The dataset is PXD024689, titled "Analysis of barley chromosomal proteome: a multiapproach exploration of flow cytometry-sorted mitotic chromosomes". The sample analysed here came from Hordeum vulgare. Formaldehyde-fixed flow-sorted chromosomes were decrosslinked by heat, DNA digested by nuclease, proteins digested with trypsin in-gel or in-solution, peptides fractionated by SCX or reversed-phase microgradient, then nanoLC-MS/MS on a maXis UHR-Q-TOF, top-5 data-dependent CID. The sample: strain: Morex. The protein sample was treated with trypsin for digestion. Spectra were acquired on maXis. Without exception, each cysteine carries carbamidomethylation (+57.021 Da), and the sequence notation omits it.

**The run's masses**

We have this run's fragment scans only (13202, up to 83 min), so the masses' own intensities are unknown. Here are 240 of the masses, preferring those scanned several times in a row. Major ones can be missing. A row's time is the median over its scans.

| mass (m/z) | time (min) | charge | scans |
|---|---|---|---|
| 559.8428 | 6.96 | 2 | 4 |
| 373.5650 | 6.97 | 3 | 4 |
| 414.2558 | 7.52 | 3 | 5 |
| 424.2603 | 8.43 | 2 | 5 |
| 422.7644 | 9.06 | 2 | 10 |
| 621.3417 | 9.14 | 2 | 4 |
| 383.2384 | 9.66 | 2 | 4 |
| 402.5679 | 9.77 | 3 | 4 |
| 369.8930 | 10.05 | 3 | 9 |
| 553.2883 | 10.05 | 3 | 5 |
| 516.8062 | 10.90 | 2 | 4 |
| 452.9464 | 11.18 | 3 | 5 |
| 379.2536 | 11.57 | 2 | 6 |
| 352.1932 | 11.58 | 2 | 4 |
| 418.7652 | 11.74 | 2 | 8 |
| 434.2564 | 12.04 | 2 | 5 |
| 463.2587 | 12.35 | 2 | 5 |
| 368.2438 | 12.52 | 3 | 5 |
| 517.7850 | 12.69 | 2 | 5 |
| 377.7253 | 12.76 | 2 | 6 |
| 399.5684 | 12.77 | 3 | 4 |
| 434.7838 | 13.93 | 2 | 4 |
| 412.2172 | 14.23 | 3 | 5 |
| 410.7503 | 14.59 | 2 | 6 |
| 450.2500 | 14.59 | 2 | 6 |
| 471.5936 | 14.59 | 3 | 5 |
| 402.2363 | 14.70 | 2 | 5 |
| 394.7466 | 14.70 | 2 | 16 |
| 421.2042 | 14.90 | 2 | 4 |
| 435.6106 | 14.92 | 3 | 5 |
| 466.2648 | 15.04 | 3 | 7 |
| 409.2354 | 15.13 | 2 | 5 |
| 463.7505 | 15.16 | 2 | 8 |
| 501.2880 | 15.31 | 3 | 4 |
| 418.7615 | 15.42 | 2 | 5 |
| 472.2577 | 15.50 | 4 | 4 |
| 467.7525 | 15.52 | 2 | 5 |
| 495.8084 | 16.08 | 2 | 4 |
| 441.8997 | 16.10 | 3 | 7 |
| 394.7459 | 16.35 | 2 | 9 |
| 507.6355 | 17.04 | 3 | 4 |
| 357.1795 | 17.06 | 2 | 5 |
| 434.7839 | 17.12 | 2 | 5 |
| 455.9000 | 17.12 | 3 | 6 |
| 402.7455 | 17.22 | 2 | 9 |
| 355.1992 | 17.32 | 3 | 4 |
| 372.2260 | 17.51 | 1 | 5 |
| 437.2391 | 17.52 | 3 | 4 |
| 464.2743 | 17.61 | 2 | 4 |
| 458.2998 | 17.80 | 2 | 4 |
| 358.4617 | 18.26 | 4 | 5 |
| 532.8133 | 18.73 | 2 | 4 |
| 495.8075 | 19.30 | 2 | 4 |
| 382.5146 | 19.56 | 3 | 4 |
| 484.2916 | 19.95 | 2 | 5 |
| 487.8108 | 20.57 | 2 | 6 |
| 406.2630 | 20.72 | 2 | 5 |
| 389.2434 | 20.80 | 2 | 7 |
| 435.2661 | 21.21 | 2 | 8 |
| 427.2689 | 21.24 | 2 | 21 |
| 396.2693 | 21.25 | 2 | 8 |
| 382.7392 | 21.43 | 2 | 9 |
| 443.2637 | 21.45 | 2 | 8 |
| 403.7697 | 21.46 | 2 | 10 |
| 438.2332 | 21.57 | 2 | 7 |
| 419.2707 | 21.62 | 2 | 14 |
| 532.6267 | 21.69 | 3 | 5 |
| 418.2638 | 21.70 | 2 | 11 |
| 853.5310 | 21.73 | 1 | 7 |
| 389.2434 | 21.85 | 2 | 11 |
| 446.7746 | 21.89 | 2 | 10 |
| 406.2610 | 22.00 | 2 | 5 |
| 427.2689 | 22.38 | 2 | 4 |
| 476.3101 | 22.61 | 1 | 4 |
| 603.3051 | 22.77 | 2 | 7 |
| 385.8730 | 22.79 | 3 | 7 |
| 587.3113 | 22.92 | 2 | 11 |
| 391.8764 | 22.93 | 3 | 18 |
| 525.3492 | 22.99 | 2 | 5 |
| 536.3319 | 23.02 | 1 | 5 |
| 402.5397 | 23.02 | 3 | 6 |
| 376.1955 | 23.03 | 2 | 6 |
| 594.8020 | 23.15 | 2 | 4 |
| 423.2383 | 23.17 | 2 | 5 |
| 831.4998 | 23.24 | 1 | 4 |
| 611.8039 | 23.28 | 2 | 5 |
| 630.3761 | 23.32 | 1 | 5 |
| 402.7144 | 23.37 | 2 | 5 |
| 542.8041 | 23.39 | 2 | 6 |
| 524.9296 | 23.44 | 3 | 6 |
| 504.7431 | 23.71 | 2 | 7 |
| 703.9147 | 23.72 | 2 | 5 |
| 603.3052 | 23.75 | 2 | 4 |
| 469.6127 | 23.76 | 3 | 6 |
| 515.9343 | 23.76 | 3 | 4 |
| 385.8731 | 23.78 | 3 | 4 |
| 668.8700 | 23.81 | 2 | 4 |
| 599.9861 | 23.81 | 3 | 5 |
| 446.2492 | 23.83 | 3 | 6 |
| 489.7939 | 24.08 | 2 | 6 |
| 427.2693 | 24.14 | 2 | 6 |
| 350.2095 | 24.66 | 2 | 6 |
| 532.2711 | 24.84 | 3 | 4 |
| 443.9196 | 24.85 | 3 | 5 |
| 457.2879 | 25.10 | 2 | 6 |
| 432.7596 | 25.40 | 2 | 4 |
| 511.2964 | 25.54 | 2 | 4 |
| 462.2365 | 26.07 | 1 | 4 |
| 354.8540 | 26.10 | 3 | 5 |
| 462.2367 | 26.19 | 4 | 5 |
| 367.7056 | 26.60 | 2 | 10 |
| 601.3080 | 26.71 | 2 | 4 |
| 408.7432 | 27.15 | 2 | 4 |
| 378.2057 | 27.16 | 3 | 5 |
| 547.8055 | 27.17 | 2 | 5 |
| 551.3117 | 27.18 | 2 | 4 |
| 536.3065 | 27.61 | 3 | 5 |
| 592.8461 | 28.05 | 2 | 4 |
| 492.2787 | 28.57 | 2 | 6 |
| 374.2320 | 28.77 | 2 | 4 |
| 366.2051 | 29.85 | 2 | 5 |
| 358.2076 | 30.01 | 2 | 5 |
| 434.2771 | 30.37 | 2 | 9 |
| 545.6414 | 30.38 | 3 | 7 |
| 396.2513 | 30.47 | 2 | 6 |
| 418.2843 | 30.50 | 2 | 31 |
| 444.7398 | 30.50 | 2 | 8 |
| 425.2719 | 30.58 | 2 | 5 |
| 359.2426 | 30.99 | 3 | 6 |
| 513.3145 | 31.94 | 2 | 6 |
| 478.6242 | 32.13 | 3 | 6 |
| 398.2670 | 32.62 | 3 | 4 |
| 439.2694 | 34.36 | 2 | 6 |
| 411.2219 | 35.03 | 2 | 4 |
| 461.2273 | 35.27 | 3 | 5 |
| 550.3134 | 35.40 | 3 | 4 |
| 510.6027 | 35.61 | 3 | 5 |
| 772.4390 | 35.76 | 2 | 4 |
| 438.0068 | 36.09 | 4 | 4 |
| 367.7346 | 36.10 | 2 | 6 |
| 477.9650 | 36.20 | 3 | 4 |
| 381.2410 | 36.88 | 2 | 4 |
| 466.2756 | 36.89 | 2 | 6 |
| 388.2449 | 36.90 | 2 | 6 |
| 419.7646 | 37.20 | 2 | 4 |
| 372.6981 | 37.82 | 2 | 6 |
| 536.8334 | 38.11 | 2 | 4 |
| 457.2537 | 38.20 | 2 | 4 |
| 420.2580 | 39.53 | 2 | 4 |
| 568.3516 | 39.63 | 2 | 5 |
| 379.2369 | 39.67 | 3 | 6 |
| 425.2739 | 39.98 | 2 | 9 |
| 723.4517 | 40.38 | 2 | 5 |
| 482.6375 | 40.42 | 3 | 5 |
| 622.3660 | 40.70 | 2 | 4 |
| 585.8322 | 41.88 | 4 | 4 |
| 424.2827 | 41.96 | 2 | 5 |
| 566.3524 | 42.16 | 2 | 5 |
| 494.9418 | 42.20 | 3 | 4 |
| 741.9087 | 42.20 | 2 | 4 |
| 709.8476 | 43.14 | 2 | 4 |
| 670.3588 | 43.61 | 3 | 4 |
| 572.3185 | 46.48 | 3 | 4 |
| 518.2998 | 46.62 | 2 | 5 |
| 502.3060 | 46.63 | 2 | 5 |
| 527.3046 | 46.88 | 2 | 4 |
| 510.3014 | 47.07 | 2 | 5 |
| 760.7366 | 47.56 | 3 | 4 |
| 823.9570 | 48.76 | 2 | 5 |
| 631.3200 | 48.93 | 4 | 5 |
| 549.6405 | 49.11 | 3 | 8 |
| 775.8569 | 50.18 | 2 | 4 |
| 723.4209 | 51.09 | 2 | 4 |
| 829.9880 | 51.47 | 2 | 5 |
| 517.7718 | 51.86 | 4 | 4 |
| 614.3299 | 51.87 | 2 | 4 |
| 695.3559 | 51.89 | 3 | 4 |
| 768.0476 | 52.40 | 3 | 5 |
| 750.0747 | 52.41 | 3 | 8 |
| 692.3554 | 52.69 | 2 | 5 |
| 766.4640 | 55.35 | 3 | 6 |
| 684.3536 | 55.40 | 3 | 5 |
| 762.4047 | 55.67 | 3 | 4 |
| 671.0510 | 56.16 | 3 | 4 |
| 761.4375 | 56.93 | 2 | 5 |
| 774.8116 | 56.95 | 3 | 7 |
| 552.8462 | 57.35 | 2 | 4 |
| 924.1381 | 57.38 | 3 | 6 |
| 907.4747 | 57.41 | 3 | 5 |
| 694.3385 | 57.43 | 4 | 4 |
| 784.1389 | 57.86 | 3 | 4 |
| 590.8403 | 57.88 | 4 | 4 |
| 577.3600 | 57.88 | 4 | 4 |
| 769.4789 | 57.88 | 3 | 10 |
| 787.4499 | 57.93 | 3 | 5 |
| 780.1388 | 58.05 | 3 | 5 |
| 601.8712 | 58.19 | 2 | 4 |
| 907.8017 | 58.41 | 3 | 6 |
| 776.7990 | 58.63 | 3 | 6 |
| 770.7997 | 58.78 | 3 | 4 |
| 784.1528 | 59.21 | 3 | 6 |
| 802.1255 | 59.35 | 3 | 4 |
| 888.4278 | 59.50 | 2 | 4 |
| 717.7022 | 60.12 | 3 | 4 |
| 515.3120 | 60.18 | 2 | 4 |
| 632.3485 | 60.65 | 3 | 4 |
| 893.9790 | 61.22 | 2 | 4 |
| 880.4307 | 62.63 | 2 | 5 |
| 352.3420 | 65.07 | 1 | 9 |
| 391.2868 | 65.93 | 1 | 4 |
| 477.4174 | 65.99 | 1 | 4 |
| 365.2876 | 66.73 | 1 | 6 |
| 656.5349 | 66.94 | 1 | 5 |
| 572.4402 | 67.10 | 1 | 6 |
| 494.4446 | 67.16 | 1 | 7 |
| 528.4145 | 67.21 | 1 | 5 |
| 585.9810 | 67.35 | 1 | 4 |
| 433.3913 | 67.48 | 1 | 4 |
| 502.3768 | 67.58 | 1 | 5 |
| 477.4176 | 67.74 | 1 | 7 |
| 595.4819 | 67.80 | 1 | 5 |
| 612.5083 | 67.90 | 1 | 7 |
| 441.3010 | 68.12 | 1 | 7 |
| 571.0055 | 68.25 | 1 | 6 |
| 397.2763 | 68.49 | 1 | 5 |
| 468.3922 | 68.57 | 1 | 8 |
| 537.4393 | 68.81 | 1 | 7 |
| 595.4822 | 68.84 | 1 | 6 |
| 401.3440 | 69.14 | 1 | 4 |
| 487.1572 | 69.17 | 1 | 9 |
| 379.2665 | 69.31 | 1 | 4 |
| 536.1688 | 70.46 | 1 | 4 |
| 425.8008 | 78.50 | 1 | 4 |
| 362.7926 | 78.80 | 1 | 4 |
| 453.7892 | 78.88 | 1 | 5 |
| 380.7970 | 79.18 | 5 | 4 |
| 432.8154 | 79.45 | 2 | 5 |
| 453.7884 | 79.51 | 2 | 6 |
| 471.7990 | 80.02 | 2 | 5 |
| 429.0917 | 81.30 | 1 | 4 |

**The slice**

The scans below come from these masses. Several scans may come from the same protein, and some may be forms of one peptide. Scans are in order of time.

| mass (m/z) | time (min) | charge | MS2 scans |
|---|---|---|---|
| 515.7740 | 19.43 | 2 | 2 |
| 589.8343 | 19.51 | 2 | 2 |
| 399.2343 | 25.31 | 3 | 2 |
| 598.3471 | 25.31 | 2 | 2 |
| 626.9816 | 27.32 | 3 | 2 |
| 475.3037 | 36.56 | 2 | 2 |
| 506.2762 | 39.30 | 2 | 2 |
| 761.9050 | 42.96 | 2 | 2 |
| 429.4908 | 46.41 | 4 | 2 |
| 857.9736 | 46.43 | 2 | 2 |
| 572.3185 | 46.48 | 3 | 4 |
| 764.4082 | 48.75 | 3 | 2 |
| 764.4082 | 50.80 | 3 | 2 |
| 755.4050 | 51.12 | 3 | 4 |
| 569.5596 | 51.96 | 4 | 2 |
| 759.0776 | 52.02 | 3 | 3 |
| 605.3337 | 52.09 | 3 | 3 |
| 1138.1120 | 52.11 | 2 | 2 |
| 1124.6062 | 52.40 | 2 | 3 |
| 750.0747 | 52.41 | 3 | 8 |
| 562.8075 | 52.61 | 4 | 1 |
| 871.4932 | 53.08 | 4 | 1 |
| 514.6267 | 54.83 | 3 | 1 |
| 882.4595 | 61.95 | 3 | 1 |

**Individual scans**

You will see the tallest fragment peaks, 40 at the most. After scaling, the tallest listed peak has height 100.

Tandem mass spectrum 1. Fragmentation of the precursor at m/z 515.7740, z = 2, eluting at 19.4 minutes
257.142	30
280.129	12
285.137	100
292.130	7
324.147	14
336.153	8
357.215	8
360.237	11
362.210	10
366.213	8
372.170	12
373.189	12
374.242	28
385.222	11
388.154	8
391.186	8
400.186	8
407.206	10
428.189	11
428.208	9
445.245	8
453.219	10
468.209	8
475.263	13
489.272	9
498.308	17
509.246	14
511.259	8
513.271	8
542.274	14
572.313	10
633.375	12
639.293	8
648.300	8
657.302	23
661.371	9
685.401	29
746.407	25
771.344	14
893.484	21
Fragment ions: 374.24 [y3 +NLK], 489.27 [y4 +D], 746.41 [y7 +SGL], 893.48 [y8 +F], 285.14 [b2 +HF], 372.17 [b3 +S], 542.27 [b5 +GL], 657.30 [b6 +D], 771.34 [b7 +N], 357.22 [y3-NH3], 639.29 [b6-H2O], 257.14 [a2], 292.13 [FSG internal], 400.19 [GLDN internal]
First choice: HFSGLDNLK, very strong, 99%
Protein: protein disulfide-isomerase (F2DSU5)

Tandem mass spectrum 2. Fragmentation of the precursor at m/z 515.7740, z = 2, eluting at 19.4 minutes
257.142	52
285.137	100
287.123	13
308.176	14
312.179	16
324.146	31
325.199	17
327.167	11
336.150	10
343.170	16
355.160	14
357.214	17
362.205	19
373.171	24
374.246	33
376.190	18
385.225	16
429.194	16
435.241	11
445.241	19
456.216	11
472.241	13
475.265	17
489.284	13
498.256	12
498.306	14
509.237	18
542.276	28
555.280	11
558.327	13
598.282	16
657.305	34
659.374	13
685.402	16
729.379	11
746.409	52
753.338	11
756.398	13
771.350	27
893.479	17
The same precursor as scan 1 and at about the same time. The peaks in common include that scan's b2, b5, b6, b7, y3, y7 and y8.
Fragment ions: 374.25 [y3 +NLK], 659.37 [y6 +GLD], 746.41 [y7 +S], 893.48 [y8 +F], 285.14 [b2 +HF], 429.19 [b4 +SG], 542.28 [b5 +L], 657.31 [b6 +D], 771.35 [b7 +N], 357.21 [y3-NH3], 472.24 [y4-NH3], 729.38 [y7-NH3], 753.34 [b7-H2O], 257.14 [a2]
First choice: HFSGLDNLK, very strong, 99%
Protein: protein disulfide-isomerase (F2DSU5)

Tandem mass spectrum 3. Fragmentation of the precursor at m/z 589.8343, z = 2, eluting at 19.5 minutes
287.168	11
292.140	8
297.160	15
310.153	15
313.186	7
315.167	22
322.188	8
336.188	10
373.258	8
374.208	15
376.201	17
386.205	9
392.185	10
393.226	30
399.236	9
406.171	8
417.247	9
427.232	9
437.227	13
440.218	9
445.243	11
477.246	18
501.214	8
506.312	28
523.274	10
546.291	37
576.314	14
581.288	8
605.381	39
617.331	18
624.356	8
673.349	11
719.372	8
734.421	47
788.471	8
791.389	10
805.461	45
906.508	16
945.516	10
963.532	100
Fragment ions: 393.23 [y3 +FAR], 506.31 [y4 +I], 605.38 [y5 +V], 734.42 [y6 +E], 805.46 [y7 +A], 906.51 [y8 +T], 963.53 [y9 +G], 374.21 [b4], 445.24 [b5 +A], 673.35 [b7 +EV], 376.20 [y3-NH3], 945.52 [y9-H2O], 427.23 [b5-H2O], 417.25 [a5]
First choice: SKGTAEVIFAR, very strong, 99%
Protein: RRM domain-containing protein (LOC123449000, A0A8I6YHP8)

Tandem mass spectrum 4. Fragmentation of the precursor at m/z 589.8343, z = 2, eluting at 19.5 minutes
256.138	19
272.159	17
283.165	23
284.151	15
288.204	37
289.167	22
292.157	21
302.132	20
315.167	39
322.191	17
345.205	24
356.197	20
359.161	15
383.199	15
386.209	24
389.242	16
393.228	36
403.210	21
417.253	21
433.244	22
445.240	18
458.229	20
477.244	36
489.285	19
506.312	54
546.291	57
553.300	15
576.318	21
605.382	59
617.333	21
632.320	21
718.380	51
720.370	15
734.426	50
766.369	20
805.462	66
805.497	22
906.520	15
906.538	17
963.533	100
Same precursor as scan 3 and at about the same time. The peaks in common include that scan's b5, y3, y4, y5, y6, y7, y8 and y9.
Fragment ions: 393.23 [y3 +FAR], 506.31 [y4 +I], 605.38 [y5 +V], 734.43 [y6 +E], 805.46 [y7 +A], 906.52 [y8 +T], 963.53 [y9 +G], 445.24 [b5], 489.29 [y4-NH3], 356.20 [b4-H2O], 359.16 [GTAE internal]
First choice: SKGTAEVIFAR, very strong, 99%
Protein: RRM domain-containing protein (LOC123449000, A0A8I6YHP8)

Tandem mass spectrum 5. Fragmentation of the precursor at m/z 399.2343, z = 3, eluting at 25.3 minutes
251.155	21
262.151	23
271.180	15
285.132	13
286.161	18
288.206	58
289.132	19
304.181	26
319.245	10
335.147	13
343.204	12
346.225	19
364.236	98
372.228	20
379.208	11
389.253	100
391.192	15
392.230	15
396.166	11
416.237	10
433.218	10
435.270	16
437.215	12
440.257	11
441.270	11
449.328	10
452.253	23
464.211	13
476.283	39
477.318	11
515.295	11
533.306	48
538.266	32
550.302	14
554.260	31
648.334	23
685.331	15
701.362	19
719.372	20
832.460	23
Fragment ions: 288.21 [y2 +LR], 389.25 [y3 +T], 476.28 [y4 +S], 533.31 [y5 +G], 648.33 [y6 +D], 719.37 [y7 +A], 832.46 [y8 +L], 364.24 [b3 +ILH], 477.32 [b4 +L], 271.18 [y2-NH3], 372.23 [y3-NH3], 515.30 [y5-H2O], 701.36 [y7-H2O], 346.23 [b3-H2O], 449.33 [a4], 437.22 [HLAD internal]
First choice: ILHLADGSTLR, very strong, 99%
Protein: Predicted protein (LOC123446970, F2DWS5)

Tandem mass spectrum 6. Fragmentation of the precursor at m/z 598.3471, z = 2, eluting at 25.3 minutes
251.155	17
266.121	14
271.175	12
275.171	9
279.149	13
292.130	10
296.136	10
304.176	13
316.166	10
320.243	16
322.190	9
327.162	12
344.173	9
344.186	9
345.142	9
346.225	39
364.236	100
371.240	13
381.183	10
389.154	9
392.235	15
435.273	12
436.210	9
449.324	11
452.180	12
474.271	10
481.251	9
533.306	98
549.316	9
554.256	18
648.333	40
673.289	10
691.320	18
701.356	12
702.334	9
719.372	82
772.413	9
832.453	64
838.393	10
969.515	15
Same neutral mass as scan 5, in a different charge state and at about the same time. Shared peaks include that scan's b3, y5, y6, y7 and y8.
Fragment ions: 533.31 [y5], 648.33 [y6 +D], 719.37 [y7 +A], 832.45 [y8 +L], 969.52 [y9 +H], 364.24 [b3 +ILH], 271.18 [y2-NH3], 371.24 [y3-H2O], 701.36 [y7-H2O], 346.23 [b3-H2O], 322.19 [HLA internal], 435.27 [LHLA internal]
First choice: ILHLADGSTLR, very strong, 99%
Protein: Predicted protein (LOC123446970, F2DWS5)

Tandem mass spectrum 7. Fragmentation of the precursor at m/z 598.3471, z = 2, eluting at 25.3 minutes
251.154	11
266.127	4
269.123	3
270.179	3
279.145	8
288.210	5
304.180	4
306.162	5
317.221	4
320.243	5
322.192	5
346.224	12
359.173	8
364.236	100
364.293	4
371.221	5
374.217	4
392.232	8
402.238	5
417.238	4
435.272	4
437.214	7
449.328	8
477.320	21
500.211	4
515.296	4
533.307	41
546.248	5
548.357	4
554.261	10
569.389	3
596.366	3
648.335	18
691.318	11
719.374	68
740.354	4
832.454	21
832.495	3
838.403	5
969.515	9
The same precursor as scan 6 and at about the same time. Recurring here: scan 6's b3, y5, y6, y7, y8 and y9.
Fragment ions: 533.31 [y5], 648.34 [y6 +D], 719.37 [y7 +A], 832.45 [y8 +L], 969.52 [y9 +H], 364.24 [b3 +ILH], 477.32 [b4 +L], 548.36 [b5 +A], 515.30 [y5-H2O], 346.22 [b3-H2O], 449.33 [a4], 251.15 [LH internal], 435.27 [LHLA internal], 437.21 [HLAD internal]
First choice: ILHLADGSTLR, very strong, 99%
Protein: Predicted protein (LOC123446970, F2DWS5)

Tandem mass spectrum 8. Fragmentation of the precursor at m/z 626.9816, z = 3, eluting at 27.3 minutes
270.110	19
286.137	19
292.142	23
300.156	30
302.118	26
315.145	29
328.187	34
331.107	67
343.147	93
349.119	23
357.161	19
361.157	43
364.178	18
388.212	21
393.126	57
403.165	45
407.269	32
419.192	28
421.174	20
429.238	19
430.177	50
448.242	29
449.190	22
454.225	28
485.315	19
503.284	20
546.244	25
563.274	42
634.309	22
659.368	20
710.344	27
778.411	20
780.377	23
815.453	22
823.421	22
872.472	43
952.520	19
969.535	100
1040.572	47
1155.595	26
Fragment ions: 407.27 [y3 +FIK], 815.45 [y6 +HRD], 872.47 [y7 +G], 969.54 [y8 +P], 1040.57 [y9 +A], 1155.60 [y10 +D], 952.52 [y8-NH3], 393.13 [b3-H2O], 292.14 [PGH internal], 300.16 [IDA internal], 328.19 [VID internal], 331.11 [SCT-H2O internal], 343.15 [CTV-H2O internal], 349.12 [SCT internal], 361.16 [CTV internal], 429.24 [TVID internal], 448.24 [PGHR internal], 563.27 [PGHRD internal], 710.34 [PGHRDF internal]
First choice: YSCTVIDAPGHRDFIK, strong, 90%
Protein: a variant or close relative of Elongation factor 1-alpha (LOC123448935, F2CRH2)

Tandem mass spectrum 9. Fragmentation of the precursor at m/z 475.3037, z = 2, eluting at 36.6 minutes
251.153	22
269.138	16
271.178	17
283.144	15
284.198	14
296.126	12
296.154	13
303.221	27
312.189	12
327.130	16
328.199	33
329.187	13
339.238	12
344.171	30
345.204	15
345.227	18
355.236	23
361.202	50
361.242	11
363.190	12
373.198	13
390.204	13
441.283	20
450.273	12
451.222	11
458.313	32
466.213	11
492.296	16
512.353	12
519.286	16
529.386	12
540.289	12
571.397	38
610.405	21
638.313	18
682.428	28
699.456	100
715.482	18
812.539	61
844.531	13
Fragment ions: 345.23 [y3 +GLR], 458.31 [y4 +L], 571.40 [y5 +L], 699.46 [y6 +Q], 812.54 [y7 +L], 251.15 [b2 +HL], 492.30 [b4 +QL], 271.18 [y2-NH3], 328.20 [y3-NH3], 441.28 [y4-NH3], 682.43 [y6-NH3], 361.20 [b3-H2O], 284.20 [LLG internal], 355.24 [LQL internal]
First choice: HLQLLGLR, very strong, 99%
Protein: Predicted protein (LOC123446970, F2DWS5)

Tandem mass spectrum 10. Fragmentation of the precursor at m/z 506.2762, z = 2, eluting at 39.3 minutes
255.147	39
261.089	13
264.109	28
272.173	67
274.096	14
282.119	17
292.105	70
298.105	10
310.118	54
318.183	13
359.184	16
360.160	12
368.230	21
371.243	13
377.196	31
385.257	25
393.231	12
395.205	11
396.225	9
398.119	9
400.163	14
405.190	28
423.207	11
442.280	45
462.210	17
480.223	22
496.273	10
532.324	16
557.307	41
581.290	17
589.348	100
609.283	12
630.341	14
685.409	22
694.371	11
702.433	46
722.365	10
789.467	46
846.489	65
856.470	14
Fragment ions: -
First choice: not identified

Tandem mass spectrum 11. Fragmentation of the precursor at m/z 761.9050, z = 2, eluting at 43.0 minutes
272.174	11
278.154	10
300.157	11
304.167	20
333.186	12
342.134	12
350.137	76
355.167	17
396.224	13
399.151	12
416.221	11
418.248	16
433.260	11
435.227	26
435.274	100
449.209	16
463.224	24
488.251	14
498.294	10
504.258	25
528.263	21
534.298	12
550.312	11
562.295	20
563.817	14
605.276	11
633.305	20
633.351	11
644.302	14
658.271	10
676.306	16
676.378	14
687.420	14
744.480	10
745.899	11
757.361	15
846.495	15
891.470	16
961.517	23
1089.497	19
Fragment ions: 304.17 [y2 +ER], 676.38 [y5 +IMK], 846.50 [y7 +AV], 961.52 [y8 +D], 350.14 [b3 +YGE], 463.22 [b4 +I], 562.30 [b5 +V], 435.23 [a4], 534.30 [a5], 300.16 [GEI internal]
First choice: YGEIVDAVIMKER, very strong, 99%
Protein: RRM domain-containing protein (LOC123406148, A0A8I6Y5B4)

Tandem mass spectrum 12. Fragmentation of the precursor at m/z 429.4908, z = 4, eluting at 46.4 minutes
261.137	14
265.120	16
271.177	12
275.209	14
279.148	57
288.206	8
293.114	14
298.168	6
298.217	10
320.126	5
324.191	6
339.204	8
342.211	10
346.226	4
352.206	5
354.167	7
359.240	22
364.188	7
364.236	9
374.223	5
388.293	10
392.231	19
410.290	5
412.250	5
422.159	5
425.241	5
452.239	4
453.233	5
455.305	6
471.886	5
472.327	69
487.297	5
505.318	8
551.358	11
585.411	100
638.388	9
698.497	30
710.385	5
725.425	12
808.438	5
Fragment ions: 275.21 [y2 +KK], 388.29 [y3 +L], 551.36 [y4 +Y], 638.39 [y5 +S], 725.43 [y6 +S], 293.11 [b2 +YE], 422.16 [b3 +E], 265.12 [a2]
First choice: YEEIVKEVSSYLKK, very strong, 99%
Protein: Elongation factor 1-alpha (LOC123448935, F2CRH2)

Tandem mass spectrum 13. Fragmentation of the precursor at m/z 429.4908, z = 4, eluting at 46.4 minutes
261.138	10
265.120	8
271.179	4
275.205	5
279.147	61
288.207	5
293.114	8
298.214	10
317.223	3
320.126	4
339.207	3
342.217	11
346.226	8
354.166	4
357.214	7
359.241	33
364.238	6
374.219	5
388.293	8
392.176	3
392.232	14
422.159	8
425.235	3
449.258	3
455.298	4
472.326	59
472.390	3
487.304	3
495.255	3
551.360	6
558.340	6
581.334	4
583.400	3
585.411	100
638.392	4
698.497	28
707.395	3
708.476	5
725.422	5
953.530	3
The same precursor as scan 12 and at about the same time. Recurring here: scan 12's b2, b3, y2, y3, y4, y5 and y6.
Fragment ions: 275.21 [y2 +KK], 388.29 [y3 +L], 551.36 [y4 +Y], 638.39 [y5 +S], 725.42 [y6 +S], 953.53 [y8 +EV], 293.11 [b2 +YE], 422.16 [b3 +E], 265.12 [a2], 425.24 [parent-NH3^4]
First choice: YEEIVKEVSSYLKK, strong, 90%
Protein: Elongation factor 1-alpha (LOC123448935, F2CRH2)

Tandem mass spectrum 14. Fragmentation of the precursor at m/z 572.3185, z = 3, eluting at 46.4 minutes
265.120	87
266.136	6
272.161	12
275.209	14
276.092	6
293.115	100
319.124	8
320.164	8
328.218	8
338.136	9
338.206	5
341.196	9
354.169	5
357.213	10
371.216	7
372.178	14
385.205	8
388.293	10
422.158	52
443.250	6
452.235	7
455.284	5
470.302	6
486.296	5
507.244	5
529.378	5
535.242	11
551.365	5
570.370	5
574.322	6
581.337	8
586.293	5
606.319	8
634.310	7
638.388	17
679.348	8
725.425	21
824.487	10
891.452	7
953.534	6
Same neutral mass as scan 12, at another charge and at about the same time. The peaks in common include scan 12's b2, b3, y2, y3, y4, y5 and y6.
Fragment ions: 275.21 [y2 +KK], 388.29 [y3 +L], 551.37 [y4 +Y], 638.39 [y5 +S], 725.43 [y6 +S], 824.49 [y7 +V], 953.53 [y8 +E], 293.12 [b2 +YE], 422.16 [b3 +E], 535.24 [b4 +I], 634.31 [b5 +V], 891.45 [b7 +KE], 265.12 [a2], 507.24 [a4], 606.32 [a5], 338.14 [SSY internal], 354.17 [EEI-H2O internal], 357.21 [VKE internal], 372.18 [EEI internal], 470.30 [EIVK internal]
First choice: YEEIVKEVSSYLKK, very strong, 99%
Protein: Elongation factor 1-alpha (LOC123448935, F2CRH2)

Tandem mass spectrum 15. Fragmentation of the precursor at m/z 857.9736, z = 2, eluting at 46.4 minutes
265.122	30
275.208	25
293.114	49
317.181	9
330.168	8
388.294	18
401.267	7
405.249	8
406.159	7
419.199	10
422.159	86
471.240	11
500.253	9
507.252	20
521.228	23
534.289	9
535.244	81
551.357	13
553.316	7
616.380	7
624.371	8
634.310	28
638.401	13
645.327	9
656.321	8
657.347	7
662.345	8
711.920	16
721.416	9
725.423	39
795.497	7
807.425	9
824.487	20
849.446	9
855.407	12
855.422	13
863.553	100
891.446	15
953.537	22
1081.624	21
Same neutral mass as scan 14, in a different charge state and at about the same time. The peaks in common include that scan's b5, b7, y2, y3, y4, y6, y7 and y8.
Fragment ions: 275.21 [y2 +KK], 388.29 [y3 +L], 551.36 [y4 +Y], 725.42 [y6 +SS], 824.49 [y7 +V], 953.54 [y8 +E], 1081.62 [y9 +K], 711.92 [y12^2 +EIV], 293.11 [b2 +YE], 422.16 [b3 +E], 535.24 [b4 +I], 634.31 [b5 +V], 891.45 [b7 +KE], 265.12 [a2], 849.45 [parent-NH3^2], 405.25 [YLK internal]
First choice: YEEIVKEVSSYLKK, very strong, 99%
Protein: Elongation factor 1-alpha (LOC123448935, F2CRH2)

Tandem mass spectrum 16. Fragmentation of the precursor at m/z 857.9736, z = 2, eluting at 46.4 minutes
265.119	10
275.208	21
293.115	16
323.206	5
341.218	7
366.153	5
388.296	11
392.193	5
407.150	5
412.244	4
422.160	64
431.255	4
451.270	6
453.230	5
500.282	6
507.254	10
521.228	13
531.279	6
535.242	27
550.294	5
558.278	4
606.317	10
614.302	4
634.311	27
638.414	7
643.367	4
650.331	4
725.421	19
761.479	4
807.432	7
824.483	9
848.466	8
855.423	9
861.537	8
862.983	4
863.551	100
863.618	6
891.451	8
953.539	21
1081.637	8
Same precursor as scan 15 and at about the same time. Shared peaks include scan 15's b5, b7, y2, y3, y6, y7, y8 and y9.
Fragment ions: 275.21 [y2 +KK], 388.30 [y3 +L], 725.42 [y6 +SSY], 824.48 [y7 +V], 953.54 [y8 +E], 1081.64 [y9 +K], 293.12 [b2 +YE], 422.16 [b3 +E], 535.24 [b4 +I], 634.31 [b5 +V], 891.45 [b7 +KE], 265.12 [a2], 606.32 [a5]
First choice: YEEIVKEVSSYLKK, very strong, 99%
Protein: Elongation factor 1-alpha (LOC123448935, F2CRH2)

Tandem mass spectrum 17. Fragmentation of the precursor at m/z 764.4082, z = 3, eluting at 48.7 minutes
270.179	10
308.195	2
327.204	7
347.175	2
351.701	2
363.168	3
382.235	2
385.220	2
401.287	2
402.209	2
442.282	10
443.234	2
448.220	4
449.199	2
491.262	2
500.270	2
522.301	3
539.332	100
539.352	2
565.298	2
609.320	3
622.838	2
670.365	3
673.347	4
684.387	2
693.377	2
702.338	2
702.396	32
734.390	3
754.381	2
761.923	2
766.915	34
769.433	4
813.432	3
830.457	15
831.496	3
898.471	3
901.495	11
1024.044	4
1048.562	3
Fragment ions: 442.28 [y4], 539.33 [y5 +P], 702.40 [y6 +Y], 351.70 [y6^2], 830.46 [y7 +Q], 901.50 [y8 +A], 1048.56 [y9 +F], 1024.04 [y18^2], 443.23 [b4], 522.30 [y5-NH3], 813.43 [y7-NH3], 327.20 [PTK internal], 347.18 [FAQ internal], 363.17 [AQY internal], 448.22 [TFAQ internal], 670.37 [PTKPM[Oxidation]V internal]
First choice: MIPTKPM[Oxidation]VVETFAQYPPLGR, strong, 90%
Protein: a variant or close relative of Elongation factor 1-alpha (LOC123448935, F2CRH2)

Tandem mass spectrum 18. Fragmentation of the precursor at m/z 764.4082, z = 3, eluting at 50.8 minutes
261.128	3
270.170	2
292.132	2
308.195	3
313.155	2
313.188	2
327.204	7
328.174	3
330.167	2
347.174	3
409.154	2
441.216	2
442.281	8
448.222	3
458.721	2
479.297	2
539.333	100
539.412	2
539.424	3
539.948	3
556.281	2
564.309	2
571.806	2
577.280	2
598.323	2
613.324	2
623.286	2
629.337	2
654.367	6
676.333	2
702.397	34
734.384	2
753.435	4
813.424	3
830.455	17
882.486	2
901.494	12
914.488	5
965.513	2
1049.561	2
The same precursor as scan 17, but 2 min later. A modification may sit on another residue here, which would move the fragments between the two sites. The peaks in common include scan 17's y4, y5, y6, y7 and y8.
Fragment ions: 442.28 [y4], 539.33 [y5 +P], 270.17 [y5^2], 702.40 [y6 +Y], 830.46 [y7 +Q], 901.49 [y8 +A], 261.13 [b2 +M[Oxidation]I], 914.49 [b8], 571.81 [b10^2 +VE], 813.42 [y7-NH3], 441.22 [b4-H2O], 613.32 [b11-H2O^2], 292.13 [QY internal], 327.20 [PTK internal], 330.17 [VET internal], 347.17 [FAQ internal], 448.22 [TFAQ internal], 556.28 [PMVVE internal], 654.37 [PTKPMV internal]
First choice: M[Oxidation]IPTKPMVVETFAQYPPLGR, strong, 85%; or something else, very weak, 15%
Protein: a variant or close relative of Elongation factor 1-alpha (LOC123448935, F2CRH2)

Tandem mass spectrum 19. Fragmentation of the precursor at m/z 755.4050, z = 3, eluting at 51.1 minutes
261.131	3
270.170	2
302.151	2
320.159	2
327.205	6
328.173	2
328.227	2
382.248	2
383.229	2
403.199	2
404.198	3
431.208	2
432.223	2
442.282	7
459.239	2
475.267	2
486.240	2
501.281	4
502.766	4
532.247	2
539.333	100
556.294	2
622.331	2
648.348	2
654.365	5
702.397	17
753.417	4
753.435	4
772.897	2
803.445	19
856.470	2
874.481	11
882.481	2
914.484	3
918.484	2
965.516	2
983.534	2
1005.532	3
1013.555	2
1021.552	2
Fragment ions: 442.28 [y4], 539.33 [y5 +P], 270.17 [y5^2], 702.40 [y6 +Y], 803.45 [y7 +T], 874.48 [y8 +A], 1021.55 [y9 +F], 261.13 [b2 +M[Oxidation]I], 914.48 [b8], 1013.56 [b9 +V], 622.33 [b11^2 +ET], 856.47 [y8-H2O], 502.77 [y9-NH3^2], 772.90 [b14-H2O^2], 327.21 [PTK internal], 328.17 [PMV internal], 654.37 [PTKPMV internal]
First choice: M[Oxidation]IPTKPMVVETFATYPPLGR, moderate, 75%; or MIPTKPM[Oxidation]VVETFATYPPLGR, very weak, 10%
These differ only in where the modification sits.
Protein: Elongation factor 1-alpha (LOC123448935, F2CRH2)

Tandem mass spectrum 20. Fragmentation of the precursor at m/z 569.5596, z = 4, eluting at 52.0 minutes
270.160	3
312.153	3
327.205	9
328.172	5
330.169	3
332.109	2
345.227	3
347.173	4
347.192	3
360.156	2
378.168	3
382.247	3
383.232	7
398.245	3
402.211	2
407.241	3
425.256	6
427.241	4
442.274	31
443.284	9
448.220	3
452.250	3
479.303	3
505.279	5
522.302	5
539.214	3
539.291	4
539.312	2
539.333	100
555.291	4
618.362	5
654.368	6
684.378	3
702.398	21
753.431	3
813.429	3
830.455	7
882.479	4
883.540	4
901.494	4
Against scan 17, this peptide measures about 15.99 Da lighter. The peaks in common include that scan's y5, y6, y7 and y8.
Fragment ions: 345.23 [y3 +LGR], 539.33 [y5 +PP], 702.40 [y6 +Y], 830.46 [y7 +Q], 901.49 [y8 +A], 425.26 [y4-NH3], 522.30 [y5-NH3], 813.43 [y7-NH3], 555.29 [b10-NH3^2], 327.21 [PTK internal], 328.17 [PMV internal], 330.17 [VET internal], 347.17 [FAQ internal], 360.16 [ETF-H2O internal], 378.17 [ETF internal], 427.24 [PMVV internal], 448.22 [TFAQ internal], 654.37 [PTKPMV internal]
First choice: MIPTKPMVVETFAQYPPLGR, strong, 90%
Protein: a variant or close relative of Elongation factor 1-alpha (LOC123448935, F2CRH2)

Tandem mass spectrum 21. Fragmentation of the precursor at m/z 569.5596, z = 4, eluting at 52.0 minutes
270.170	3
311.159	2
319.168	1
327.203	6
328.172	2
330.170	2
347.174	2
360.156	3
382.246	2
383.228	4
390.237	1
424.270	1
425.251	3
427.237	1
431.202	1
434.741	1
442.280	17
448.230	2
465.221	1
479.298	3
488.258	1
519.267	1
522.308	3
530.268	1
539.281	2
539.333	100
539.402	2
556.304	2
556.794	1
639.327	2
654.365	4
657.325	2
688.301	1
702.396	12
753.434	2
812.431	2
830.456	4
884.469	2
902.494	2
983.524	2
Same precursor as scan 20 and at about the same time. Recurring here: scan 20's y5, y6 and y7.
Fragment ions: 442.28 [y4], 539.33 [y5 +P], 270.17 [y5^2], 702.40 [y6 +Y], 830.46 [y7 +Q], 424.27 [y4-H2O], 425.25 [y4-NH3], 522.31 [y5-NH3], 884.47 [y8-NH3], 327.20 [PTK internal], 328.17 [PMV internal], 330.17 [VET internal], 347.17 [FAQ internal], 427.24 [PMVV internal], 654.37 [PTKPMV internal]
First choice: MIPTKPMVVETFAQYPPLGR, weak, 60%; or something else, weak, 40%
Protein: a variant or close relative of Elongation factor 1-alpha (LOC123448935, F2CRH2), if the peptide is right

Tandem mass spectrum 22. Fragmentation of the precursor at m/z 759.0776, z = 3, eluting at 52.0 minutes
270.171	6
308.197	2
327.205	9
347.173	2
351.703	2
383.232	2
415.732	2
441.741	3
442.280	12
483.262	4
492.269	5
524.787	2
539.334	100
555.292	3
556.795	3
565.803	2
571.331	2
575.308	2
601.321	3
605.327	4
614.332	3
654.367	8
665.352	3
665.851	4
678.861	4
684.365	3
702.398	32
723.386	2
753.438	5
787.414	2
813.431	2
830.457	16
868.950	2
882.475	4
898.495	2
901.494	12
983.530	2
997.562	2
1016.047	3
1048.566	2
The same neutral mass as scan 20, in a different charge state and at about the same time. Shared peaks include that scan's y5, y6, y7 and y8.
Fragment ions: 442.28 [y4], 539.33 [y5 +P], 270.17 [y5^2], 702.40 [y6 +Y], 351.70 [y6^2], 830.46 [y7 +Q], 415.73 [y7^2], 901.49 [y8 +A], 1048.57 [y9 +F], 524.79 [y9^2], 575.31 [y10^2 +T], 1016.05 [y18^2], 571.33 [b5], 898.50 [b8 +PMV], 997.56 [b9 +V], 614.33 [b11^2 +ET], 723.39 [b13^2 +FA], 787.41 [b14^2 +Q], 868.95 [b15^2 +Y], 813.43 [y7-NH3], 555.29 [b10-NH3^2], 605.33 [b11-H2O^2], 678.86 [b12-H2O^2], 308.20 [PPL internal], 327.21 [PTK internal], 347.17 [FAQ internal], 654.37 [PTKPMV internal]
First choice: MIPTKPMVVETFAQYPPLGR, very strong, 99%
Protein: a variant or close relative of Elongation factor 1-alpha (LOC123448935, F2CRH2)

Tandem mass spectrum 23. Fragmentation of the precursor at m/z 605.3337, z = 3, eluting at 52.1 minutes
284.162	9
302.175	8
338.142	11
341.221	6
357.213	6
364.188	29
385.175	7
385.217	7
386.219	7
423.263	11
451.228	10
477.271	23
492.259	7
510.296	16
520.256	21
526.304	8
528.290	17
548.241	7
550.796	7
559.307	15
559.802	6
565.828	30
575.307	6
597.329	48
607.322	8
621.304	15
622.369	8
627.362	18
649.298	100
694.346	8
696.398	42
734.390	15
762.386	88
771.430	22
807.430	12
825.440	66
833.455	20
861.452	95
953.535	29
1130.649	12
Fragment ions: 423.26 [y3 +YLK], 510.30 [y4 +S], 597.33 [y5 +S], 696.40 [y6 +V], 825.44 [y7 +E], 953.54 [y8 +K], 477.27 [y8^2], 520.26 [b4], 649.30 [b5 +E], 762.39 [b6 +I], 861.45 [b7 +V], 559.80 [b9^2 +KE], 807.43 [y7-H2O], 550.80 [b9-H2O^2], 492.26 [a4], 621.30 [a5], 734.39 [a6], 833.46 [a7], 357.21 [VKE internal], 364.19 [SYL internal]
First choice: ARYEEIVKEVSSYLK, very strong, 99%
Protein: Elongation factor 1-alpha (LOC123448935, F2CRH2)

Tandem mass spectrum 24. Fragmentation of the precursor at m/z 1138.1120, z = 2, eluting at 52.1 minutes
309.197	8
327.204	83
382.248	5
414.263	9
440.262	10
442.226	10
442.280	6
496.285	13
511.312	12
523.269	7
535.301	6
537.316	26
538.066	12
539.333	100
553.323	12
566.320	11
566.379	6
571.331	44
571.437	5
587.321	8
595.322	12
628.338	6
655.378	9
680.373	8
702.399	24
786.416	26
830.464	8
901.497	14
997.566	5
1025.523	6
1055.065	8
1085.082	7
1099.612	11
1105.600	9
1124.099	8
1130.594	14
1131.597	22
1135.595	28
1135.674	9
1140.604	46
The same neutral mass as scan 20, at another charge and at about the same time. Shared peaks include scan 20's y5, y6, y7 and y8.
Fragment ions: 442.28 [y4], 539.33 [y5 +P], 702.40 [y6 +Y], 830.46 [y7 +Q], 901.50 [y8 +A], 571.33 [b5], 997.57 [b9], 1131.60 [y10-H2O], 553.32 [b5-H2O], 309.20 [PTK-H2O internal], 327.20 [PTK internal]
First choice: MIPTKPMVVETFAQYPPLGR, strong, 90%
Protein: a variant or close relative of Elongation factor 1-alpha (LOC123448935, F2CRH2)

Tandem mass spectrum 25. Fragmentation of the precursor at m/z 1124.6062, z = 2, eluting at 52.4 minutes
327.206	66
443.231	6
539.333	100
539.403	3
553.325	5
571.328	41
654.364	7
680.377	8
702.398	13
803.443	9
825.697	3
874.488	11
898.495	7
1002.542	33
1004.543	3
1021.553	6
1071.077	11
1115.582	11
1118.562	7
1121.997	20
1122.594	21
Fragment ions: 539.33 [y5], 702.40 [y6 +Y], 803.44 [y7 +T], 874.49 [y8 +A], 1021.55 [y9 +F], 1122.59 [y10 +T], 1002.54 [y18^2], 443.23 [b4], 571.33 [b5 +K], 898.50 [b8 +PMV], 1004.54 [y9-NH3], 553.33 [b5-H2O], 1115.58 [parent-H2O^2], 327.21 [PTK internal], 654.36 [PTKPMV internal]
First choice: MIPTKPMVVETFATYPPLGR, very strong, 99%
Protein: Elongation factor 1-alpha (LOC123448935, F2CRH2)

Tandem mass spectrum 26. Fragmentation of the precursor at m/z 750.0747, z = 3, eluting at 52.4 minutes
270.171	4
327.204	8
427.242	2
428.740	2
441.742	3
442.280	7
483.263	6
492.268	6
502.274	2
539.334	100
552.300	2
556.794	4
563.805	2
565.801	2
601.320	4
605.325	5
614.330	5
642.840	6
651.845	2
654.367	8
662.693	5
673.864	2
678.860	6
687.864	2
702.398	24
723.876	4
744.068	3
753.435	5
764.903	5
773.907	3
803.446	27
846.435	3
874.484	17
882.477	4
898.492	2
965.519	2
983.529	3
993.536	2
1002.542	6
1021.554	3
Same neutral mass as scan 25, in a different charge state and at about the same time. Recurring here: scan 25's b8, y5, y6, y7, y8, y9 and y18^2.
Fragment ions: 442.28 [y4], 539.33 [y5 +P], 270.17 [y5^2], 702.40 [y6 +Y], 803.45 [y7 +T], 874.48 [y8 +A], 1021.55 [y9 +F], 1002.54 [y18^2], 898.49 [b8], 563.81 [b10^2 +VE], 614.33 [b11^2 +T], 687.86 [b12^2 +F], 773.91 [b14^2 +AT], 428.74 [y8-H2O^2], 502.27 [y9-H2O^2], 993.54 [y18-H2O^2], 605.33 [b11-H2O^2], 678.86 [b12-H2O^2], 764.90 [b14-H2O^2], 846.44 [b15-H2O^2], 744.07 [parent-H2O^3], 327.20 [PTK internal], 427.24 [PMVV internal], 654.37 [PTKPMV internal]
First choice: MIPTKPMVVETFATYPPLGR, strong, 90%
Protein: Elongation factor 1-alpha (LOC123448935, F2CRH2)

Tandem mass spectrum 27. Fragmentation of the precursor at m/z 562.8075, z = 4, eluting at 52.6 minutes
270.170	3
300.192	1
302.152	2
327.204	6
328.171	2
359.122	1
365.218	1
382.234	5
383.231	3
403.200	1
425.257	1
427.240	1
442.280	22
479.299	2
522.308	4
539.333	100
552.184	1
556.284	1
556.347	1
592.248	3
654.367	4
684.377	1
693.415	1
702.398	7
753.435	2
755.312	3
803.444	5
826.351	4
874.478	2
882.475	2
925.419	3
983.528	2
Same neutral mass as scan 26, at another charge and at about the same time. The peaks in common include that scan's y4, y5, y5^2, y6, y7 and y8.
Fragment ions: 442.28 [y4], 539.33 [y5 +P], 270.17 [y5^2], 702.40 [y6 +Y], 803.44 [y7 +T], 874.48 [y8 +A], 425.26 [y4-NH3], 522.31 [y5-NH3], 327.20 [PTK internal], 328.17 [PMV internal], 365.22 [PPLG internal], 427.24 [PMVV internal], 556.28 [PMVVE internal], 654.37 [PTKPMV internal]
First choice: MIPTKPMVVETFATYPPLGR, strong, 90%
Protein: Elongation factor 1-alpha (LOC123448935, F2CRH2)

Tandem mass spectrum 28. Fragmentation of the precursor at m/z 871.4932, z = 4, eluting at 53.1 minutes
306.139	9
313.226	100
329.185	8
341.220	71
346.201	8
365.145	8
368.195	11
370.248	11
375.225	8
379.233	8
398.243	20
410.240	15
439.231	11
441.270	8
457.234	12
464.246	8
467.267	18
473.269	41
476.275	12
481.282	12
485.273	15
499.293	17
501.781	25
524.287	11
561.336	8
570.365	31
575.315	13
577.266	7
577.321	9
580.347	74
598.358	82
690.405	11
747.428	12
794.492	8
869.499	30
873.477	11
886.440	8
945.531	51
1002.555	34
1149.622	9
Fragment ions: 375.23 [y3 +EVK], 476.28 [y4 +T], 577.32 [y5 +T], 690.41 [y6 +L], 747.43 [y7 +G], 945.53 [y9 +PT], 473.27 [y9^2], 1002.56 [y10 +G], 501.78 [y10^2], 1149.62 [y11 +F], 575.32 [y11^2], 341.22 [b4], 398.24 [b5 +G], 499.29 [b6 +T], 598.36 [b7 +V], 794.49 [b9 +PV], 481.28 [b6-H2O], 580.35 [b7-H2O], 313.23 [a4], 370.25 [a5], 570.37 [a7], 329.19 [GIGT internal]
First choice: IGGIGTVPVGRVETGVIKPGM[Oxidation]VVTFGPTGLTTEVK, strong, 85%; or something else, very weak, 15%
Protein: Elongation factor 1-alpha (LOC123448935, F2CRH2) (or a close relative)

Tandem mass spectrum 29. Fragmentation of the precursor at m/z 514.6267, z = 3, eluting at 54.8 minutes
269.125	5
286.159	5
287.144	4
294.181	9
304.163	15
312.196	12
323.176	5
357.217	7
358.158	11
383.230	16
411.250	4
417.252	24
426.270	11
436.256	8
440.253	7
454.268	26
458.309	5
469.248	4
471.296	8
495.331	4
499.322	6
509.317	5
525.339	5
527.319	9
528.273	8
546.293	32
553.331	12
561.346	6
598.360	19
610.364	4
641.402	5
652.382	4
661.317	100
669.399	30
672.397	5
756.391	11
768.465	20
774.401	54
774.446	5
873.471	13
Fragment ions: 304.16 [y2 +ER], 417.25 [y3 +L], 546.29 [y4 +E], 661.32 [y5 +D], 774.40 [y6 +I], 873.47 [y7 +V], 527.32 [b5], 598.36 [b6 +A], 669.40 [b7 +A], 768.47 [b8 +V], 528.27 [y4-H2O], 756.39 [y6-H2O], 509.32 [b5-H2O], 641.40 [a7], 294.18 [PTL-H2O internal], 312.20 [PTL internal], 357.22 [TLAA internal], 383.23 [PTLA internal], 454.27 [PTLAA internal]
First choice: SKPTLAAVIDELER, very strong, 99%
Protein: Glycine-rich protein (LOC123447187, A0A8I6WY36)

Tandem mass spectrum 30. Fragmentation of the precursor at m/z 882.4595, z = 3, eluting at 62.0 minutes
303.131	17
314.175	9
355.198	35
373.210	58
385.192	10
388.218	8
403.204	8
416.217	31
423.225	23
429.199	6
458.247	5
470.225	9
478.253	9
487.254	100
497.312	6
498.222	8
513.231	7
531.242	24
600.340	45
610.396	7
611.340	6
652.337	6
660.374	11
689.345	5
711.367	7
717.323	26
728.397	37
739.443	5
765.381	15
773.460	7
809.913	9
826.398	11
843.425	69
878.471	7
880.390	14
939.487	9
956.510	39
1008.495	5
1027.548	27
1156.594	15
Fragment ions: 373.21 [y3 +EPK], 487.25 [y4 +N], 600.34 [y5 +I], 728.40 [y6 +Q], 843.43 [y7 +D], 956.51 [y8 +L], 1027.55 [y9 +A], 1156.59 [y10 +E], 303.13 [b3 +STN], 416.22 [b4 +L], 531.24 [b5 +D], 717.32 [b6 +W], 880.39 [b7 +Y], 809.91 [b14^2], 355.20 [y3-H2O], 470.23 [y4-NH3], 711.37 [y6-NH3], 826.40 [y7-NH3], 939.49 [y8-NH3], 513.23 [b5-H2O], 388.22 [a4], 314.18 [LEA internal], 429.20 [EALD internal]
First choice: STNLDWYKGPTLLEALDQINEPK, very strong, 99%
Protein: Elongation factor 1-alpha (LOC123448935, F2CRH2)

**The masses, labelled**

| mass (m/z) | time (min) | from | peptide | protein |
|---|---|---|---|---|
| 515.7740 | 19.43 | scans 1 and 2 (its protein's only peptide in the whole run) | HFSGLDNLK | protein disulfide-isomerase (F2DSU5) (rests on one peptide) |
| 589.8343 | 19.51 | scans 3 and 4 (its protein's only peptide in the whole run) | SKGTAEVIFAR | RRM domain-containing protein (A0A8I6YHP8) (rests on one peptide) |
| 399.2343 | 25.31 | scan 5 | ILHLADGSTLR | Predicted protein (F2DWS5) |
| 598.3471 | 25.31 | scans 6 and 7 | ILHLADGSTLR | Predicted protein (F2DWS5) |
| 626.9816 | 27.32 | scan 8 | YSCTVIDAPGHRDFIK | a variant or close relative of Elongation factor 1-alpha (F2CRH2) |
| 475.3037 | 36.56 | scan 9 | HLQLLGLR | Predicted protein (F2DWS5) |
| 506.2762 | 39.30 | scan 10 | no label | - |
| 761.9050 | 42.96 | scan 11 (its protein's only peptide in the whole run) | YGEIVDAVIMKER | RRM domain-containing protein (A0A8I6Y5B4) (rests on one peptide) |
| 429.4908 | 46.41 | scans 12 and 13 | YEEIVKEVSSYLKK | Elongation factor 1-alpha (F2CRH2) |
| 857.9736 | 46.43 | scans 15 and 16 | YEEIVKEVSSYLKK | Elongation factor 1-alpha (F2CRH2) |
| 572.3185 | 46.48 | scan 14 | YEEIVKEVSSYLKK | Elongation factor 1-alpha (F2CRH2) |
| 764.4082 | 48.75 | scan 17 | MIPTKPM[Oxidation]VVETFAQYPPLGR | a variant or close relative of Elongation factor 1-alpha (F2CRH2) |
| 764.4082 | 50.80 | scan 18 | M[Oxidation]IPTKPMVVETFAQYPPLGR | a variant or close relative of Elongation factor 1-alpha (F2CRH2) |
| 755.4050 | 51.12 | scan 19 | M[Oxidation]IPTKPMVVETFATYPPLGR (site uncertain) | Elongation factor 1-alpha (F2CRH2) |
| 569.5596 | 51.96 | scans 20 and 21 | MIPTKPMVVETFAQYPPLGR | a variant or close relative of Elongation factor 1-alpha (F2CRH2) |
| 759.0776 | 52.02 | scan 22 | MIPTKPMVVETFAQYPPLGR | a variant or close relative of Elongation factor 1-alpha (F2CRH2) |
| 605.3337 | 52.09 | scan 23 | ARYEEIVKEVSSYLK | Elongation factor 1-alpha (F2CRH2) |
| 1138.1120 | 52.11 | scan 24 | MIPTKPMVVETFAQYPPLGR | a variant or close relative of Elongation factor 1-alpha (F2CRH2) |
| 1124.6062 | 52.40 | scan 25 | MIPTKPMVVETFATYPPLGR | Elongation factor 1-alpha (F2CRH2) |
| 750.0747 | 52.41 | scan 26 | MIPTKPMVVETFATYPPLGR | Elongation factor 1-alpha (F2CRH2) |
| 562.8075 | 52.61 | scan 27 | MIPTKPMVVETFATYPPLGR | Elongation factor 1-alpha (F2CRH2) |
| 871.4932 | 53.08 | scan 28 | IGGIGTVPVGRVETGVIKPGM[Oxidation]VVTFGPTGLTTEVK | Elongation factor 1-alpha (F2CRH2) (or a close relative) |
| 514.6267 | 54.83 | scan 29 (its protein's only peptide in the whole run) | SKPTLAAVIDELER | Glycine-rich protein (A0A8I6WY36) (rests on one peptide) |
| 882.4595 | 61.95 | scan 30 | STNLDWYKGPTLLEALDQINEPK | Elongation factor 1-alpha (F2CRH2) |

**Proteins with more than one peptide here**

- Scans 5, 6, 7 and 9: 2 peptides of Predicted protein (LOC123446970, F2DWS5). These scans cover residues 76-83 and 151-161 of its 420 residues.
- Scans 8, 12, 13, 14, 15, 16, 17, 18, 19, 20, 22, 23, 24, 25, 26, 27, 28 and 30: 7 peptides of Elongation factor 1-alpha (LOC123448935, F2CRH2) or of its close relatives. Scan 21 may belong here too.